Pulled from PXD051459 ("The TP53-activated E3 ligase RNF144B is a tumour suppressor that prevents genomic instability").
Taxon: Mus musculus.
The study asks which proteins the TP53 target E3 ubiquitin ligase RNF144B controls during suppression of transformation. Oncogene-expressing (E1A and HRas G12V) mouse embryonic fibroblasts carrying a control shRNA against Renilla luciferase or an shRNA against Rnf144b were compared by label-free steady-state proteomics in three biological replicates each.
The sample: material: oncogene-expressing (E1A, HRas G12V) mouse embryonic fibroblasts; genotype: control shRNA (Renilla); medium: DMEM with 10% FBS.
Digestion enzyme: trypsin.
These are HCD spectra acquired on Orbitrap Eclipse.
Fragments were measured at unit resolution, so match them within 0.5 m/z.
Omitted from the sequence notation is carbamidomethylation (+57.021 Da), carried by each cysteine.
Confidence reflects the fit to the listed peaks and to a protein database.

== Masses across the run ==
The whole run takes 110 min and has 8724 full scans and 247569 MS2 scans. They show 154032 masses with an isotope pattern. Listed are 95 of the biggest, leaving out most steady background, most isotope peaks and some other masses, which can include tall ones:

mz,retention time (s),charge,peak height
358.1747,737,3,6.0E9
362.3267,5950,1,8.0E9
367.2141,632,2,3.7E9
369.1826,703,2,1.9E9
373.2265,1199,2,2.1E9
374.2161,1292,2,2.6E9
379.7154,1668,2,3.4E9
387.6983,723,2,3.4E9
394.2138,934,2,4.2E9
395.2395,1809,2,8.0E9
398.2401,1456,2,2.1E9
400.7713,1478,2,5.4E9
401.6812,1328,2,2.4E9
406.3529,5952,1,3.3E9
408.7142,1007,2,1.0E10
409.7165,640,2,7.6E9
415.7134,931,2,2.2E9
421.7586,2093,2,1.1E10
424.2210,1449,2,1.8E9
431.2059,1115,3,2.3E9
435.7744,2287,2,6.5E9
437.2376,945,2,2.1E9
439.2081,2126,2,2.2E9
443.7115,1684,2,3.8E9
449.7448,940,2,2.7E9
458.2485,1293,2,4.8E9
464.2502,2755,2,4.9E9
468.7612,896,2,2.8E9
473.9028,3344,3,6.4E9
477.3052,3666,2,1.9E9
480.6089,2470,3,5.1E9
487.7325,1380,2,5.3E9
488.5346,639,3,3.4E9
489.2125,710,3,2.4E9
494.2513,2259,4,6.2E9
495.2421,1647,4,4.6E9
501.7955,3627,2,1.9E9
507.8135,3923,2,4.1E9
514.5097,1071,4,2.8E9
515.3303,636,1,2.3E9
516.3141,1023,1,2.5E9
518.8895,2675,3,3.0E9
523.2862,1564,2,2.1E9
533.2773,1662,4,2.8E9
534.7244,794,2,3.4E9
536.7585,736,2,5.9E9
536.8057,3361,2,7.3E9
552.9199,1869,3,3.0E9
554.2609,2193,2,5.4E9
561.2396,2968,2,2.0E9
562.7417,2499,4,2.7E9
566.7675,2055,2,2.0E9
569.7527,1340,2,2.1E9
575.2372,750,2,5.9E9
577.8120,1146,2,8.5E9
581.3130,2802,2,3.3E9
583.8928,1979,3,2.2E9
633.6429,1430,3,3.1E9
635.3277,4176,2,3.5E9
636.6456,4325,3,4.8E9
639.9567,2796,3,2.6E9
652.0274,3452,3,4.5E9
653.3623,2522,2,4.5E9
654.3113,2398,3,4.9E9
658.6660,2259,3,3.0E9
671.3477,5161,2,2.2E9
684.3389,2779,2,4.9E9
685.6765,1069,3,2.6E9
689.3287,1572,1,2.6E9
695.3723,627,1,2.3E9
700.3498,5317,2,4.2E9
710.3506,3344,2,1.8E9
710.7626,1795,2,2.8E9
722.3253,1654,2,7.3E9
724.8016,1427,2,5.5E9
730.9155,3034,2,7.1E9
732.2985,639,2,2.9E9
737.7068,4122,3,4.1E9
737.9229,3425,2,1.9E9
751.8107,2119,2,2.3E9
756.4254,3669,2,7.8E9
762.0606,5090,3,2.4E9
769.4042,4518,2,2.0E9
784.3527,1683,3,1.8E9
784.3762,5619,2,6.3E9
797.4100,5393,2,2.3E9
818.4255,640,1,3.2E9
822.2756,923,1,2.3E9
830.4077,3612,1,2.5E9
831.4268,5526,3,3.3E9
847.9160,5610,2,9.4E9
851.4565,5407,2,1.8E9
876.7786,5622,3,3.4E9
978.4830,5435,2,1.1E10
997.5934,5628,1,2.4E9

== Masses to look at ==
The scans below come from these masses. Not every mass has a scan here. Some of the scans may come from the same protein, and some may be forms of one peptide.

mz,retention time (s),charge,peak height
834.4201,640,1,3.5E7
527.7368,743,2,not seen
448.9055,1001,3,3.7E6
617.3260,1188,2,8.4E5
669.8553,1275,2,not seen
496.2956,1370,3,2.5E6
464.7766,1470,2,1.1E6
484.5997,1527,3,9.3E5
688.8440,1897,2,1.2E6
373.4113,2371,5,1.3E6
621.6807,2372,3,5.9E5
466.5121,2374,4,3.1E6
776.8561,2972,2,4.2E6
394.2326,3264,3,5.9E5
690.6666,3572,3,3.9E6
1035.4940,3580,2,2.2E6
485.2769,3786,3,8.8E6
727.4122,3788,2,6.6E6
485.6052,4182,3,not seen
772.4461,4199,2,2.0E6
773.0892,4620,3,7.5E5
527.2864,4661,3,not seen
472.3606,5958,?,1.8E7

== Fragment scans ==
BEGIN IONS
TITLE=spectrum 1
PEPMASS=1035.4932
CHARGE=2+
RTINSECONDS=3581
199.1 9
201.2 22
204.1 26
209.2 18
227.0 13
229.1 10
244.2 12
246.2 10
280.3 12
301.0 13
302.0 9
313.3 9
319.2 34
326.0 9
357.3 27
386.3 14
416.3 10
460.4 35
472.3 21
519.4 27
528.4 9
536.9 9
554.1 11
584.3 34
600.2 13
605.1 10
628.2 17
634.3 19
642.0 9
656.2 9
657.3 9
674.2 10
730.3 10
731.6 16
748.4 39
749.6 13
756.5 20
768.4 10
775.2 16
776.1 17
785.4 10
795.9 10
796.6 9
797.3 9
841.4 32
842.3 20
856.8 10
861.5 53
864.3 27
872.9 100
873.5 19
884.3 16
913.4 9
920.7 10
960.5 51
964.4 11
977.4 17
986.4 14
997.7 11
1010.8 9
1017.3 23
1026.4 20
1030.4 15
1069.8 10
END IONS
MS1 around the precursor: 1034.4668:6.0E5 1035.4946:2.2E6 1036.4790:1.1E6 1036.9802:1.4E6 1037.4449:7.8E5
Marked peaks:
204.1: y2+ +GK
319.2: y3+ +D
634.3: y6+ +DTV
748.4: y7+ +N
861.5: y8+ +L
960.5: y9+ +V
872.9: y16++
227.0: b2+ +EP
797.3: b7+
730.3: y7-H2O+
209.2: b2-H2O+
964.4: b9-H2O+
199.1: a2+
1026.4: parent-H2O++
Peptide call: EPVPMQDQGQVLNDTVDGK 99%
Source protein: Ras GTPase-activating protein 1 (Rasa1, E9PYG6)

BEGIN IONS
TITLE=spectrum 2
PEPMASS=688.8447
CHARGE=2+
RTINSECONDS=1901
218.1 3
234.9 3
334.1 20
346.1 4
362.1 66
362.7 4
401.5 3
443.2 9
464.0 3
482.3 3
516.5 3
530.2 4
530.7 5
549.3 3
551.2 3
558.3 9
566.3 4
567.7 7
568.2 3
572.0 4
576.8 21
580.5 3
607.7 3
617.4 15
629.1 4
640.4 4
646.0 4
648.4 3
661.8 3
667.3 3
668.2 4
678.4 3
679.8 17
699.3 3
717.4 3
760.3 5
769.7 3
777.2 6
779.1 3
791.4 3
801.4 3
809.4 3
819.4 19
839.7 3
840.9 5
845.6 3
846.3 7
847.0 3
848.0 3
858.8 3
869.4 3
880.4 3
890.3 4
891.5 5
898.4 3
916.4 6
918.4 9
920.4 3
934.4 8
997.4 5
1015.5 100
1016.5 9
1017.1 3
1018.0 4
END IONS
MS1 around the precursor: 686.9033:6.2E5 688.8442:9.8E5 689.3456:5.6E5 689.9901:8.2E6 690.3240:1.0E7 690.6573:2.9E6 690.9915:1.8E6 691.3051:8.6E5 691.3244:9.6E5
Marked peaks:
617.4: y6+
801.4: y8+ +SP
1015.5: y10+ +IT
760.3: b7+
918.4: b9+ +SA
558.3: b5-H2O+
334.1: a3+
819.4: a8+
362.1: b3+ or y3+
443.2: y9-H2O++ or y9-NH3++
679.8: parent-H2O++
1016.5: y10+ isotope
Peptide call: NSCITSPSAPSKK 75%
Source protein: Ubiquitin carboxyl-terminal hydrolase 37 (Usp37, Q8C0R0), if the peptide is right

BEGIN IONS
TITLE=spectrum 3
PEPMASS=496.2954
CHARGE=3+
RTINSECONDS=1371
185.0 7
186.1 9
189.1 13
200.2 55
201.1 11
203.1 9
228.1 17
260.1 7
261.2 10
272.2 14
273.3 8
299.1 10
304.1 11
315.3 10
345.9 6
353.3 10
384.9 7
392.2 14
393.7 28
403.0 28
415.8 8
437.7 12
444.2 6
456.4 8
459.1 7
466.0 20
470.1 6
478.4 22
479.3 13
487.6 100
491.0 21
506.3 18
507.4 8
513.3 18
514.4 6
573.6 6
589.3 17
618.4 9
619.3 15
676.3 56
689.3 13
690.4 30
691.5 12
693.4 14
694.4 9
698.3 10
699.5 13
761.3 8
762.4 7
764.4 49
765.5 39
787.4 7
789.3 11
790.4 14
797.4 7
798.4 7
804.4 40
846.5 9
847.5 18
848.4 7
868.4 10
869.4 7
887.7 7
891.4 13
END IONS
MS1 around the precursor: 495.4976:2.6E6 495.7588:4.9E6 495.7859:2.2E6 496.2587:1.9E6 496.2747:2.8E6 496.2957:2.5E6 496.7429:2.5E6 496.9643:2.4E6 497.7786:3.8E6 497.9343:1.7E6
Marked peaks:
315.3: y3+ +PAK
513.3: y5+ +PT
698.3: y7+ +GK
797.4: y8+ +V
868.4: y9+ +A
506.3: b4+
619.3: b5+ +L
690.4: b6+ +A
345.9: b6++
789.3: b7+ +V
846.5: b8+ +G
487.6: b9++ +K
200.2: y2-H2O+
507.4: b4+ isotope
514.4: y5+ isotope
691.5: b6+ isotope
869.4: y9+ isotope
Peptide call: RSYVLAVGKPTPAK 99%
Source protein: 2-(3-amino-3-carboxypropyl)histidine synthase subunit 2 (Dph2, Q9CR25)

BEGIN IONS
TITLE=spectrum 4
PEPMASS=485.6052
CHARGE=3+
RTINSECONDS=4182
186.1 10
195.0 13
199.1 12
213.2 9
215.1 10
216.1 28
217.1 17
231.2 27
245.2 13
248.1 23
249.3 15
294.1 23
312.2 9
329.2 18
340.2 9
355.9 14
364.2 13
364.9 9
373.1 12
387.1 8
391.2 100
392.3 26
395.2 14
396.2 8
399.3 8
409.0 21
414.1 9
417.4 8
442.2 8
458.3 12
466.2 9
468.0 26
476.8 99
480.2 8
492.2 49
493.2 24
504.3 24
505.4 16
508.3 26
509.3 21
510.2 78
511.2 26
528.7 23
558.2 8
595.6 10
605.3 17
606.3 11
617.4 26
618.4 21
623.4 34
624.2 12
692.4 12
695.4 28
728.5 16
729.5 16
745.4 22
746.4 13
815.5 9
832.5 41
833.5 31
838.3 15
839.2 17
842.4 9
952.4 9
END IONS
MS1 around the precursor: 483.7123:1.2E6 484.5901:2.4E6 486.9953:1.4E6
Marked peaks:
391.2: y3+ +PFK
504.3: y4+ +I
617.4: y5+ +I
745.4: y6+ +Q
832.5: y7+ +S
195.0: b2+ +HG
510.2: b5+ +VN(deam)T
623.4: b6+ +I
312.2: b6++
355.9: b7++ +S
838.3: b8+ +Q
492.2: b5-H2O+
605.3: b6-H2O+
294.1: b3+ or y2+
373.1: y6++ or y3-H2O+
392.3: y3+ isotope
511.2: b5+ isotope
624.2: b6+ isotope
746.4: y6+ isotope
Peptide call: HGVN(deam)TISQIIPFK 90%
Source protein: Ribosomal L1 domain-containing protein 1 (Rsl1d1, Q8BVY0)

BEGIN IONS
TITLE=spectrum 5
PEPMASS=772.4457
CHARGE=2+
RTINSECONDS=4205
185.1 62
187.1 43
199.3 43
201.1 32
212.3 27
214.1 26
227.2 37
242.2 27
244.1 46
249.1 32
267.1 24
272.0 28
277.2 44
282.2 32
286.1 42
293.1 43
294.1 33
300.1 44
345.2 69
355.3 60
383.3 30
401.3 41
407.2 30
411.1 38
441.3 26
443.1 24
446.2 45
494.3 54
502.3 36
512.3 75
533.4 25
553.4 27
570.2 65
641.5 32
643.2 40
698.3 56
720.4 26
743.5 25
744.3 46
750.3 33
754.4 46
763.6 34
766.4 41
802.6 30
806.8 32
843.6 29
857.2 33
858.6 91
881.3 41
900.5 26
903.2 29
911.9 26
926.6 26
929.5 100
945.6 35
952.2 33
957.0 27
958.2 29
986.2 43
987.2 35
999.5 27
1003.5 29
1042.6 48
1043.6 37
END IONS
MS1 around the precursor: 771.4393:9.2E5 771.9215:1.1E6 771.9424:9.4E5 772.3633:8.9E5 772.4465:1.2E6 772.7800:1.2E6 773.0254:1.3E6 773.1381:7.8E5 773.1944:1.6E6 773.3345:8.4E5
Marked peaks:
345.2: y3+ +PTK
446.2: y4+ +T
401.3: y7++ +QQV
858.6: y8+ +G
929.5: y9+ +A
1042.6: y10+ +L
227.2: b2+ +LL
355.3: b3+ +Q
502.3: b4+ +F
743.5: b7+ +LAG
999.5: b9+ +QQ
199.3: a2+
763.6: parent-H2O++
1043.6: y10+ isotope
Peptide call: LLQFLAGQQVTPTK 99%
Source protein: Checkpoint protein HUS1 (Hus1, Q8BQY8)

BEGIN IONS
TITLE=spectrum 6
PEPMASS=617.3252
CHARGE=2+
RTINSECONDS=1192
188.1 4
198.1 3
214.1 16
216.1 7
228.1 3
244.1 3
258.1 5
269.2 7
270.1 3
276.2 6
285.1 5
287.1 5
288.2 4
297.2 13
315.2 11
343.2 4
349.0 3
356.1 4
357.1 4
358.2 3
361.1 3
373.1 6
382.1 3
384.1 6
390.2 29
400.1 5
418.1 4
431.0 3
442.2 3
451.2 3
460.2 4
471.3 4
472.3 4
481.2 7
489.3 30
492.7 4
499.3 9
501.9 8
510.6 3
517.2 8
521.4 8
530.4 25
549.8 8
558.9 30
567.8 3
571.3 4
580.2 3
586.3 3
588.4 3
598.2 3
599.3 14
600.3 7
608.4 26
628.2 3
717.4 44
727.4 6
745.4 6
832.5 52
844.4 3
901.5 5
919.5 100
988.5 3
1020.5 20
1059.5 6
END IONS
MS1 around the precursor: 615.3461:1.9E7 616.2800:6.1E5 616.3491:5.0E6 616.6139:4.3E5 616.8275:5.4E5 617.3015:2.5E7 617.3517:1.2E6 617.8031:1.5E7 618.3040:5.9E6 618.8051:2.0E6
Marked peaks: no assignments
Peptide call: no confident match

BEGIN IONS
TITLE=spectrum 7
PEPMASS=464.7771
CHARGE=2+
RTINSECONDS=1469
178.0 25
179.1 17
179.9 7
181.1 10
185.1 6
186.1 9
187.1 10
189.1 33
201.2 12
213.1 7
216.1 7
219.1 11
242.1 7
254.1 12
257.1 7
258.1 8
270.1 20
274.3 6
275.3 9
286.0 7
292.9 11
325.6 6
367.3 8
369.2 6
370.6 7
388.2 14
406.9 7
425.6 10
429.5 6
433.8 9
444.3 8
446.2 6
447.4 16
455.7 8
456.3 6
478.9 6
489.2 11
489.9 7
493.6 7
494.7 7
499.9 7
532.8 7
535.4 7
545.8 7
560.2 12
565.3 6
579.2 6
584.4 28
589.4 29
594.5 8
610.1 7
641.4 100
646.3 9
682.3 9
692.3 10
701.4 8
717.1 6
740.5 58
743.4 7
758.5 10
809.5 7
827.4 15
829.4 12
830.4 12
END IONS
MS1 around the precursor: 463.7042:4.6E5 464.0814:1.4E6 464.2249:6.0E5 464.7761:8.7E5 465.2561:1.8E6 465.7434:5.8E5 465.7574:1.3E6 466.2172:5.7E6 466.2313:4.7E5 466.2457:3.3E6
Marked peaks:
275.3: y2+ +QK
388.2: y3+ +I
584.4: y5+ +PV
292.9: y5++
641.4: y6+ +G
740.5: y7+ +V
827.4: y8+ +S
189.1: b2+ +TS
258.1: y2-NH3+
809.5: y8-H2O+
270.1: b3-H2O+
Peptide call: TSVGPVIQK 99%
Source protein: NADPH-dependent 3-demethoxyubiquinone 3-hydroxylase, mitochondrial (Coq7, P97478)

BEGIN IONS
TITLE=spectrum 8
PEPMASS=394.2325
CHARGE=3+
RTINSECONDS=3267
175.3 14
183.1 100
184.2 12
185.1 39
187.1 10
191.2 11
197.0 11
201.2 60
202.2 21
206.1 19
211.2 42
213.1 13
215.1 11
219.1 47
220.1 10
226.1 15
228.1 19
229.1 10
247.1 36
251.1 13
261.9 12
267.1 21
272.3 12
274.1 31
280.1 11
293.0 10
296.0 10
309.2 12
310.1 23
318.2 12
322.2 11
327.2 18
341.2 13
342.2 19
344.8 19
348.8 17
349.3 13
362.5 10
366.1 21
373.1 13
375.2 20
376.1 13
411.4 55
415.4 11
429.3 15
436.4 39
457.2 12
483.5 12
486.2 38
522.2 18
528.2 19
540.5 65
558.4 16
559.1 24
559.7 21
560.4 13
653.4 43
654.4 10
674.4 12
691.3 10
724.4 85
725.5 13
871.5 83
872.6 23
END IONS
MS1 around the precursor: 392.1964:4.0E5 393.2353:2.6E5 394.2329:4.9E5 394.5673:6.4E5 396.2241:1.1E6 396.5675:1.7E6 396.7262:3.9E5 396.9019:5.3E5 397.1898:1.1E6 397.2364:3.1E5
Marked peaks:
175.3: y1+ +R
274.1: y2+ +V
411.4: y3+ +H
540.5: y4+ +E
653.4: y5+ +L
327.2: y5++
724.4: y6+ +A
871.5: y7+ +F
436.4: y7++
486.2: y8++ +V
211.2: b2+ +PI
310.1: b3+ +V
457.2: b4+ +F
528.2: b5+ +A
183.1: a2+
654.4: y5+ isotope
725.5: y6+ isotope
872.6: y7+ isotope
Peptide call: PIVFALEHVR 99%
Source protein: Serine/threonine-protein kinase SMG1 (Smg1, Q8BKX6)

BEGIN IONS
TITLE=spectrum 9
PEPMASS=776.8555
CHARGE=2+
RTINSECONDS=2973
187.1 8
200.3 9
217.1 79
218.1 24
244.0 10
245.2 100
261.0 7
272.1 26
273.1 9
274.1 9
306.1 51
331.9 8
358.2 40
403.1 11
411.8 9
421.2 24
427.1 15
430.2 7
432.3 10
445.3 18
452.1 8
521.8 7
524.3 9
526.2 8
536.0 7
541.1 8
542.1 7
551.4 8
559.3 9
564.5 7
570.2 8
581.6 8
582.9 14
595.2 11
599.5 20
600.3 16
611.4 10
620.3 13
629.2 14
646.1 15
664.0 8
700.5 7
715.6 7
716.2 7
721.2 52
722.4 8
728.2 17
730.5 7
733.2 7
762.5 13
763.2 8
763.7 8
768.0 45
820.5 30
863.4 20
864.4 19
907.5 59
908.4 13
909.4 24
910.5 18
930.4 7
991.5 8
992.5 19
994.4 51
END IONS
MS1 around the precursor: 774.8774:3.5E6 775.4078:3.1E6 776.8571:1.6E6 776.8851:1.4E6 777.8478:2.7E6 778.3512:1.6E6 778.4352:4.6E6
Marked peaks:
306.1: y2+ +MR
421.2: y3+ +D
721.2: y6+ +GQD
820.5: y7+ +V
907.5: y8+ +S
994.4: y9+ +S
245.2: b2+ +PF
358.2: b3+ +L
445.3: b4+ +S
559.3: b5+ +N
716.2: b7-NH3+
217.1: a2+
768.0: parent-H2O++
722.4: y6+ isotope
908.4: y8+ isotope
Peptide call: PFLSNSSVGQDDMR 99%
Source protein: SH3 and PX domain-containing protein 2B (Sh3pxd2b, A2AAY5)

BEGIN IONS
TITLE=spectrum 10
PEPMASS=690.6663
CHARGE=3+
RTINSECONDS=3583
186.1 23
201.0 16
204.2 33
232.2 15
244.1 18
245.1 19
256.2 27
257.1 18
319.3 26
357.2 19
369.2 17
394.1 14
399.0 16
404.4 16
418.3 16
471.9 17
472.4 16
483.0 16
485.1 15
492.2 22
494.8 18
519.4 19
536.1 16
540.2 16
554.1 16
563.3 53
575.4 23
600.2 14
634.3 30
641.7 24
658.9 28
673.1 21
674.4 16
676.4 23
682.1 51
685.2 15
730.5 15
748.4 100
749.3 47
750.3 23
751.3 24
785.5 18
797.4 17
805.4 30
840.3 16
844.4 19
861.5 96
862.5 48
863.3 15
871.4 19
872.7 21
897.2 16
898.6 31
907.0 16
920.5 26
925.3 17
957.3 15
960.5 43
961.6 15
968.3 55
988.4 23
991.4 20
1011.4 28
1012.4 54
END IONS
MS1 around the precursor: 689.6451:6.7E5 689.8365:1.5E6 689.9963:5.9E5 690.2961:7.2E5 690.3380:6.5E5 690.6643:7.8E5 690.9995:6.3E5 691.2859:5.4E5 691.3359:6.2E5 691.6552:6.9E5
Same neutral mass as scan 1, at another charge and at about the same time. Recurring here: scan 1's b7+, y2+, y3+, y6+, y7+, y8+ and y9+.
Marked peaks:
204.2: y2+ +GK
319.3: y3+ +D
418.3: y4+ +V
519.4: y5+ +T
634.3: y6+ +D
748.4: y7+ +N
861.5: y8+ +L
960.5: y9+ +V
797.4: b7+
925.3: b8+ +Q
844.4: y8-NH3+
749.3: y7+ isotope
862.5: y8+ isotope
961.6: y9+ isotope
Peptide call: EPVPMQDQGQVLNDTVDGK 99%
Source protein: Ras GTPase-activating protein 1 (Rasa1, E9PYG6)

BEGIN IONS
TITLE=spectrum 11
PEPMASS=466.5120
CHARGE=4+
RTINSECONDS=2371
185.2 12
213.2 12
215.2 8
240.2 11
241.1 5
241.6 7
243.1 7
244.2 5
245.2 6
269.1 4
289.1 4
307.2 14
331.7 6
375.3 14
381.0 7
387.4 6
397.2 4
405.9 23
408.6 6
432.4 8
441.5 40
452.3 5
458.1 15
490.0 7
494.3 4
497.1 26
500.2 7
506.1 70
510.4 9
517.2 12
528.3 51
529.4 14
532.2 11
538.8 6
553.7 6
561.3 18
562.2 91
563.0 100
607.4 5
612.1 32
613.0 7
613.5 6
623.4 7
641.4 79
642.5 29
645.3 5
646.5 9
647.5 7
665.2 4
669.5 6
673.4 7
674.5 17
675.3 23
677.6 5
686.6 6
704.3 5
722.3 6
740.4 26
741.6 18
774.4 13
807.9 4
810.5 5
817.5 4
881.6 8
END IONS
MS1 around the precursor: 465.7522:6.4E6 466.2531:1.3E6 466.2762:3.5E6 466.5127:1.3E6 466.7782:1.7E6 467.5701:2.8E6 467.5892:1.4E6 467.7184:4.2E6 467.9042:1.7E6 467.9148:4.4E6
Marked peaks:
307.2: y2+ +CK
517.2: y4+ +PI
673.4: y5+ +R
810.5: y6+ +H
405.9: y6++
881.6: y7+ +A
441.5: y7++
506.1: y8++ +E
562.2: y9++ +L
375.3: y9+++
612.1: y10++ +V
528.3: b4+
641.4: b5+ +L
740.4: b6+ +V
289.1: y2-H2O+
269.1: b2-NH3+
623.4: b5-H2O+
529.4: b4+ isotope
642.5: b5+ isotope
Peptide call: ERLELVLEAHRPICK 99%
Source protein: Fos-related antigen 1 (Fosl1, P48755)

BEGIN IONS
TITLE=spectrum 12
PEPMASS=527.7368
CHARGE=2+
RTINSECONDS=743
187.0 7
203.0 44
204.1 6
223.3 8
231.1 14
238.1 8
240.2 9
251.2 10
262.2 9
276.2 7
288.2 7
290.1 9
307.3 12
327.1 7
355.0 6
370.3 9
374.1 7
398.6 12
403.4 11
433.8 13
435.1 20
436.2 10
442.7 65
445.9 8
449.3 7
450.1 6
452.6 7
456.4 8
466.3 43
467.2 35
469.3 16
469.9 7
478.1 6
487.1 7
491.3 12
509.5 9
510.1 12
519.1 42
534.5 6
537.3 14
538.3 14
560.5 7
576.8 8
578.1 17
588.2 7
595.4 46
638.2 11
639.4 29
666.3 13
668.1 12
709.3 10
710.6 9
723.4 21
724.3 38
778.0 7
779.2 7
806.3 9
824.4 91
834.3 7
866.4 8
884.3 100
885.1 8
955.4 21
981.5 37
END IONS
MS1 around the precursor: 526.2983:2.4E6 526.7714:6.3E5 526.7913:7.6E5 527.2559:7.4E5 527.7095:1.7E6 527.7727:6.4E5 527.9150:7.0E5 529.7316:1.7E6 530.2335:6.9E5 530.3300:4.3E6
Marked peaks:
276.2: y2+ +TR
537.3: y4+ +TC
666.3: y5+ +E
723.4: y6+ +G
824.4: y7+ +T
955.4: y8+ +M
231.1: b2+ +VM
203.0: a2+
519.1: parent-H2O++
Peptide call: VMTGETCTR 99%
Source protein: Cytoplasmic tRNA 2-thiolation protein 2 (Ctu2, Q3U308)

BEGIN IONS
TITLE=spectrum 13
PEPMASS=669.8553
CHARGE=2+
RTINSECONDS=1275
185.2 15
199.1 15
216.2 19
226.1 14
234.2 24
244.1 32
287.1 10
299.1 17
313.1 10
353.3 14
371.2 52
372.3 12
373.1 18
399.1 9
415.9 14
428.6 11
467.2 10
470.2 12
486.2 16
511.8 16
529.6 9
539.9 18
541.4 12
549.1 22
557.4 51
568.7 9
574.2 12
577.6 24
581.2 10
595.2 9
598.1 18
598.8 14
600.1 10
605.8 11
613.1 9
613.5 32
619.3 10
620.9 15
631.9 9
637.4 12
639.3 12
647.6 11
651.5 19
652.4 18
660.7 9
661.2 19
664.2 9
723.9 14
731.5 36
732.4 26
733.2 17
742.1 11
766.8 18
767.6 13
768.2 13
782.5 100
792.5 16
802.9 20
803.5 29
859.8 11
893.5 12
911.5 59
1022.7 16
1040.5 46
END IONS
Marked peaks:
234.2: y2+ +SK
371.2: y3+ +H
470.2: y4+ +V
782.5: y7+ +IAQ
911.5: y8+ +E
1040.5: y9+ +E
613.5: y11++ +AN
185.2: b2+ +LA
299.1: b3+ +N
557.4: b5+ +EE
216.2: y2-H2O+
893.5: y8-H2O+
372.3: y3+ isotope
Peptide call: LANEEIAQVHSK 99%
Source protein: Transforming acidic coiled-coil-containing protein 3 (Tacc3, Q9JJ11)

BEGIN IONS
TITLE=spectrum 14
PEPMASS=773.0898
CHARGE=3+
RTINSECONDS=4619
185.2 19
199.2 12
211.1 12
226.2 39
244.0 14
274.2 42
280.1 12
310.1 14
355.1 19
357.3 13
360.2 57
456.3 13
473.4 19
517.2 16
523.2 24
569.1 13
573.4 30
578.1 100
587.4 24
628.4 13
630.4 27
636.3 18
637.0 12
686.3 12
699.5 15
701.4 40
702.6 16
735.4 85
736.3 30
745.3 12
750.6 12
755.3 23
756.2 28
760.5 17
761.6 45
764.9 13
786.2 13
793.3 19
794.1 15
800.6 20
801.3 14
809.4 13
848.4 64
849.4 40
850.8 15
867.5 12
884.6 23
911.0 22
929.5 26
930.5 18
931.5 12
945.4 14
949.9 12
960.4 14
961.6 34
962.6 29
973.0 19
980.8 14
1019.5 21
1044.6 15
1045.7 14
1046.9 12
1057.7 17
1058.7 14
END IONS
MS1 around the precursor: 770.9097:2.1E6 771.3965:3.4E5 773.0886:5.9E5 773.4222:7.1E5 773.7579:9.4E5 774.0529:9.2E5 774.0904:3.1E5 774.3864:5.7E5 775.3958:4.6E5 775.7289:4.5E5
Marked peaks: no assignments
Peptide call: none found

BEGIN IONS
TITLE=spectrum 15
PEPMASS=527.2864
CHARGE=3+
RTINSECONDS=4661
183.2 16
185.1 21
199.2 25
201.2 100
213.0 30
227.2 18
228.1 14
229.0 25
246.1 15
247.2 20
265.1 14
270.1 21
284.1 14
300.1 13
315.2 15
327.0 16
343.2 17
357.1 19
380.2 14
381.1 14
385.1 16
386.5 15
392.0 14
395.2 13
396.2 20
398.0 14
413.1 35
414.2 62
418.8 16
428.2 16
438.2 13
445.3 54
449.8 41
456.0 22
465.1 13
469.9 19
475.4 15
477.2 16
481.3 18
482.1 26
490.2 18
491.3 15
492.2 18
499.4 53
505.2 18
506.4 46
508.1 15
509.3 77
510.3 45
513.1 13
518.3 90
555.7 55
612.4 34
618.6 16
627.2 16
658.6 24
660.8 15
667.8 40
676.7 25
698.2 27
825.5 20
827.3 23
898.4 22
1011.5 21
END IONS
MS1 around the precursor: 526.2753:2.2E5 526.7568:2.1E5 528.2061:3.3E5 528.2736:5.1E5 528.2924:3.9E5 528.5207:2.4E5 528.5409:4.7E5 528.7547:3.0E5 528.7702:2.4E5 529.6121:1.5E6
Marked peaks:
490.2: y4+
627.2: y5+ +H
698.2: y6+ +A
827.3: y7+ +E
414.2: y7++
898.4: y8+ +A
449.8: y8++
1011.5: y9+ +L
506.4: y9++
555.7: y10++ +V
612.4: y11++ +L
229.0: b2+ +DL
357.1: b3+ +Q
477.2: b9++
270.1: y2-H2O+
201.2: a2+
Peptide call: DLQLVLAEAHDSLR 99%
Source protein: Microtubule cross-linking factor 2 (Mtcl2, E1U8D0)

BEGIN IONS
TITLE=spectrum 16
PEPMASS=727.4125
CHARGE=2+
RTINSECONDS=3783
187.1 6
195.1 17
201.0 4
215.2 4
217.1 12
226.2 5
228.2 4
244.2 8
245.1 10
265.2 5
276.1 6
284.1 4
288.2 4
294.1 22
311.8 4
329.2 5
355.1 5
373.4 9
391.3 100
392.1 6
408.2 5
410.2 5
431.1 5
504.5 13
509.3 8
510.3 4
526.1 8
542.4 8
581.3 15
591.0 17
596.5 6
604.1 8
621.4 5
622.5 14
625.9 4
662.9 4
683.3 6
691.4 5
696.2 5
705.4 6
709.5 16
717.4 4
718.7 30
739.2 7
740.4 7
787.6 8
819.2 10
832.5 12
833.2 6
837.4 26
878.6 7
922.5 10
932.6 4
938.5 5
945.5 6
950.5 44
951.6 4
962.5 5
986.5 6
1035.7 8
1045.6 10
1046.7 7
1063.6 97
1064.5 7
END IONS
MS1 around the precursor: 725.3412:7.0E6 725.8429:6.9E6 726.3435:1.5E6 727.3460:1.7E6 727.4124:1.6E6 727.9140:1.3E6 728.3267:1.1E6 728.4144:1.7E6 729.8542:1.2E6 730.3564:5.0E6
Compared with scan 4, this peptide measures about 0.98 Da lighter. Recurring here: scan 4's b2+, y3+, y4+ and y7+.
Marked peaks:
391.3: y3+ +PFK
504.5: y4+ +I
832.5: y7+ +SQI
195.1: b2+ +HG
408.2: b4+ +VN
509.3: b5+ +T
622.5: b6+ +I
709.5: b7+ +S
837.4: b8+ +Q
950.5: b9+ +I
1063.6: b10+ +I
691.4: b7-H2O+
1045.6: b10-H2O+
922.5: a9+
294.1: y2+ or b3+
373.4: y6++ or y3-H2O+
718.7: parent-H2O++
392.1: y3+ isotope
951.6: b9+ isotope
1064.5: b10+ isotope
Peptide call: HGVNTISQIIPFK 99%
Source protein: Ribosomal L1 domain-containing protein 1 (Rsl1d1, Q8BVY0)

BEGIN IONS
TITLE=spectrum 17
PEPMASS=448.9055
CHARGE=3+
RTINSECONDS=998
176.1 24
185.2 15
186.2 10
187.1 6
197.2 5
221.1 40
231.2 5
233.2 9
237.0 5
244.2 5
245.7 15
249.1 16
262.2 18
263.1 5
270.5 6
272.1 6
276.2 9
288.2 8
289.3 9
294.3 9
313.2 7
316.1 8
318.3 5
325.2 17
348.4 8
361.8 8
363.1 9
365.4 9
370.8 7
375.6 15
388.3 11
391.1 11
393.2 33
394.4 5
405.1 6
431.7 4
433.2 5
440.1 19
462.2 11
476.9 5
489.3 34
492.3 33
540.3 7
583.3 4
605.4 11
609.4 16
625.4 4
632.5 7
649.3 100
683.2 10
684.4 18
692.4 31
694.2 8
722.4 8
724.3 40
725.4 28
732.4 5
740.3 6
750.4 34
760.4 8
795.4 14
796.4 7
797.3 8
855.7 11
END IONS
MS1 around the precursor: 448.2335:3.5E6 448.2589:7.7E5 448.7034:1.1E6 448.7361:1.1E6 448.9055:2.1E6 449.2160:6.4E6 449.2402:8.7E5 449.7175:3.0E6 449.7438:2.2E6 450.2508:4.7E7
Marked peaks:
276.2: y2+ +TR
492.3: y4+ +SE
605.4: y5+ +L
692.4: y6+ +S
476.9: y8++ +PY
393.2: b3+ +RHV
197.2: b3++
245.7: b4++ +P
740.3: b6+ +YS
370.8: b6++
722.4: b6-H2O+
294.3: b2+ or y5-H2O++
394.4: b3+ isotope
Peptide call: RHVPYSLSETR 99%
Source protein: Protein canopy homolog 4 (Cnpy4, Q8BQ47)

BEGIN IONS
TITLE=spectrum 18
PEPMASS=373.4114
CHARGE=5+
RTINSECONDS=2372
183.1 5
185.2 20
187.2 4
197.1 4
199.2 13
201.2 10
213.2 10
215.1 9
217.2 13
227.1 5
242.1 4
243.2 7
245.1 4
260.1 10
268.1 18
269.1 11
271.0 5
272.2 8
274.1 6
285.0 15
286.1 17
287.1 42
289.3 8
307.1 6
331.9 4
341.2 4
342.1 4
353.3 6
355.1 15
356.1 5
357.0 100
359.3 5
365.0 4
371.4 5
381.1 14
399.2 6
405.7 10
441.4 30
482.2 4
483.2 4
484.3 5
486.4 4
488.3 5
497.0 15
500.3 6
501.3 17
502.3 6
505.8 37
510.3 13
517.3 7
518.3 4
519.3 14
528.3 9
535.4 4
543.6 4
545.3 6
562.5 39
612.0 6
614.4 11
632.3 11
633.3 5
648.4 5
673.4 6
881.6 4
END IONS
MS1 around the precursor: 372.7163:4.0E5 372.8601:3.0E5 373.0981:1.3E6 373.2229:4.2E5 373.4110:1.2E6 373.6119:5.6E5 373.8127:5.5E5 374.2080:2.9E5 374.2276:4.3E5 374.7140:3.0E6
Same neutral mass as scan 11, in a different charge state and at about the same time. Recurring here: that scan's y4+, y5+, y6++, y7+, y7++, y8++, y9++ and y10++.
Marked peaks:
307.1: y2+ +CK
517.3: y4+ +PI
673.4: y5+ +R
405.7: y6++ +H
881.6: y7+ +A
441.4: y7++
505.8: y8++ +E
562.5: y9++ +L
612.0: y10++ +V
286.1: b2+ +ER
399.2: b3+ +L
528.3: b4+ +E
497.0: y8-H2O++
268.1: b2-H2O+
381.1: b3-H2O+
510.3: b4-H2O+
Peptide call: ERLELVLEAHRPICK 99%
Source protein: Fos-related antigen 1 (Fosl1, P48755)

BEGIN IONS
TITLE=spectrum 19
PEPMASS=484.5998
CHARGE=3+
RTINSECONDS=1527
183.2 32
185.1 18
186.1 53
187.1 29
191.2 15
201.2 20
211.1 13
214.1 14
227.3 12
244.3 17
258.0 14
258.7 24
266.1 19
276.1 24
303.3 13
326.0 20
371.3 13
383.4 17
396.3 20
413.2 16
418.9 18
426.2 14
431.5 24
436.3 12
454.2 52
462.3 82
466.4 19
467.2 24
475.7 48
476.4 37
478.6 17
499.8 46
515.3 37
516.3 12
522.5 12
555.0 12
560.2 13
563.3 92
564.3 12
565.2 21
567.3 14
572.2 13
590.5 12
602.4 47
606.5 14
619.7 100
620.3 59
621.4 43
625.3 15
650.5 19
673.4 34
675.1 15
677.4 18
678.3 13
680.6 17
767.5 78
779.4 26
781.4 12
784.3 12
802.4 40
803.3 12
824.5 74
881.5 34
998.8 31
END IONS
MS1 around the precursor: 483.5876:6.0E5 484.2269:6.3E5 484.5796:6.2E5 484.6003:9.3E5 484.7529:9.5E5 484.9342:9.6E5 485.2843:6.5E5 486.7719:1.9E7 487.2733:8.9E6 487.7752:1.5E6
Marked peaks:
303.3: y2+ +RK
515.3: y4+ +PD
602.4: y5+ +S
673.4: y6+ +A
802.4: y7+ +E
499.8: y9++ +PV
211.1: b2+ +PL
383.4: b4+ +TA
454.2: b5+ +A
650.5: b7+ +PV
326.0: b7++
779.4: b8+ +E
183.2: a2+
426.2: b9++ or a5+
478.6: parent-H2O+++
516.3: y4+ isotope
803.3: y7+ isotope
Peptide call: PLTAAPVEASPDRK 99%
Source protein: Rab11 family-interacting protein 5 (Rab11fip5, Q8R361)

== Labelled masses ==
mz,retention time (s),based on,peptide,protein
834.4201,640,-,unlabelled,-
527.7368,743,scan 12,VMTGETCTR,Ctu2
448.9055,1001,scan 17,RHVPYSLSETR,Cnpy4
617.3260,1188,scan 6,unlabelled,-
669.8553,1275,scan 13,LANEEIAQVHSK,Tacc3
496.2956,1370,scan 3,RSYVLAVGKPTPAK,Dph2
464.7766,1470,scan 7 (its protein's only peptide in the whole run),TSVGPVIQK,Coq7 (rests on one peptide)
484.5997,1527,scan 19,PLTAAPVEASPDRK,Rab11fip5
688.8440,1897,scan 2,NSCITSPSAPSKK (uncertain),"Usp37, if the peptide is right"
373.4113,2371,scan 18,ERLELVLEAHRPICK,Fosl1
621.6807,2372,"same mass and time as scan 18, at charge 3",ERLELVLEAHRPICK,Fosl1
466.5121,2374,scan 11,ERLELVLEAHRPICK,Fosl1
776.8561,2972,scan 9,PFLSNSSVGQDDMR,Sh3pxd2b
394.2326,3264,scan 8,PIVFALEHVR,Smg1
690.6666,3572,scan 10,EPVPMQDQGQVLNDTVDGK,Rasa1
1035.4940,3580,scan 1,EPVPMQDQGQVLNDTVDGK,Rasa1
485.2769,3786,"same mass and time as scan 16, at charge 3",HGVNTISQIIPFK,Rsl1d1
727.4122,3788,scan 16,HGVNTISQIIPFK,Rsl1d1
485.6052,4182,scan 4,HGVN(deam)TISQIIPFK,Rsl1d1
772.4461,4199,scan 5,LLQFLAGQQVTPTK,Hus1
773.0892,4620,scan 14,unlabelled,-
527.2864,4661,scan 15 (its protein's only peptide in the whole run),DLQLVLAEAHDSLR,Mtcl2 (rests on one peptide)
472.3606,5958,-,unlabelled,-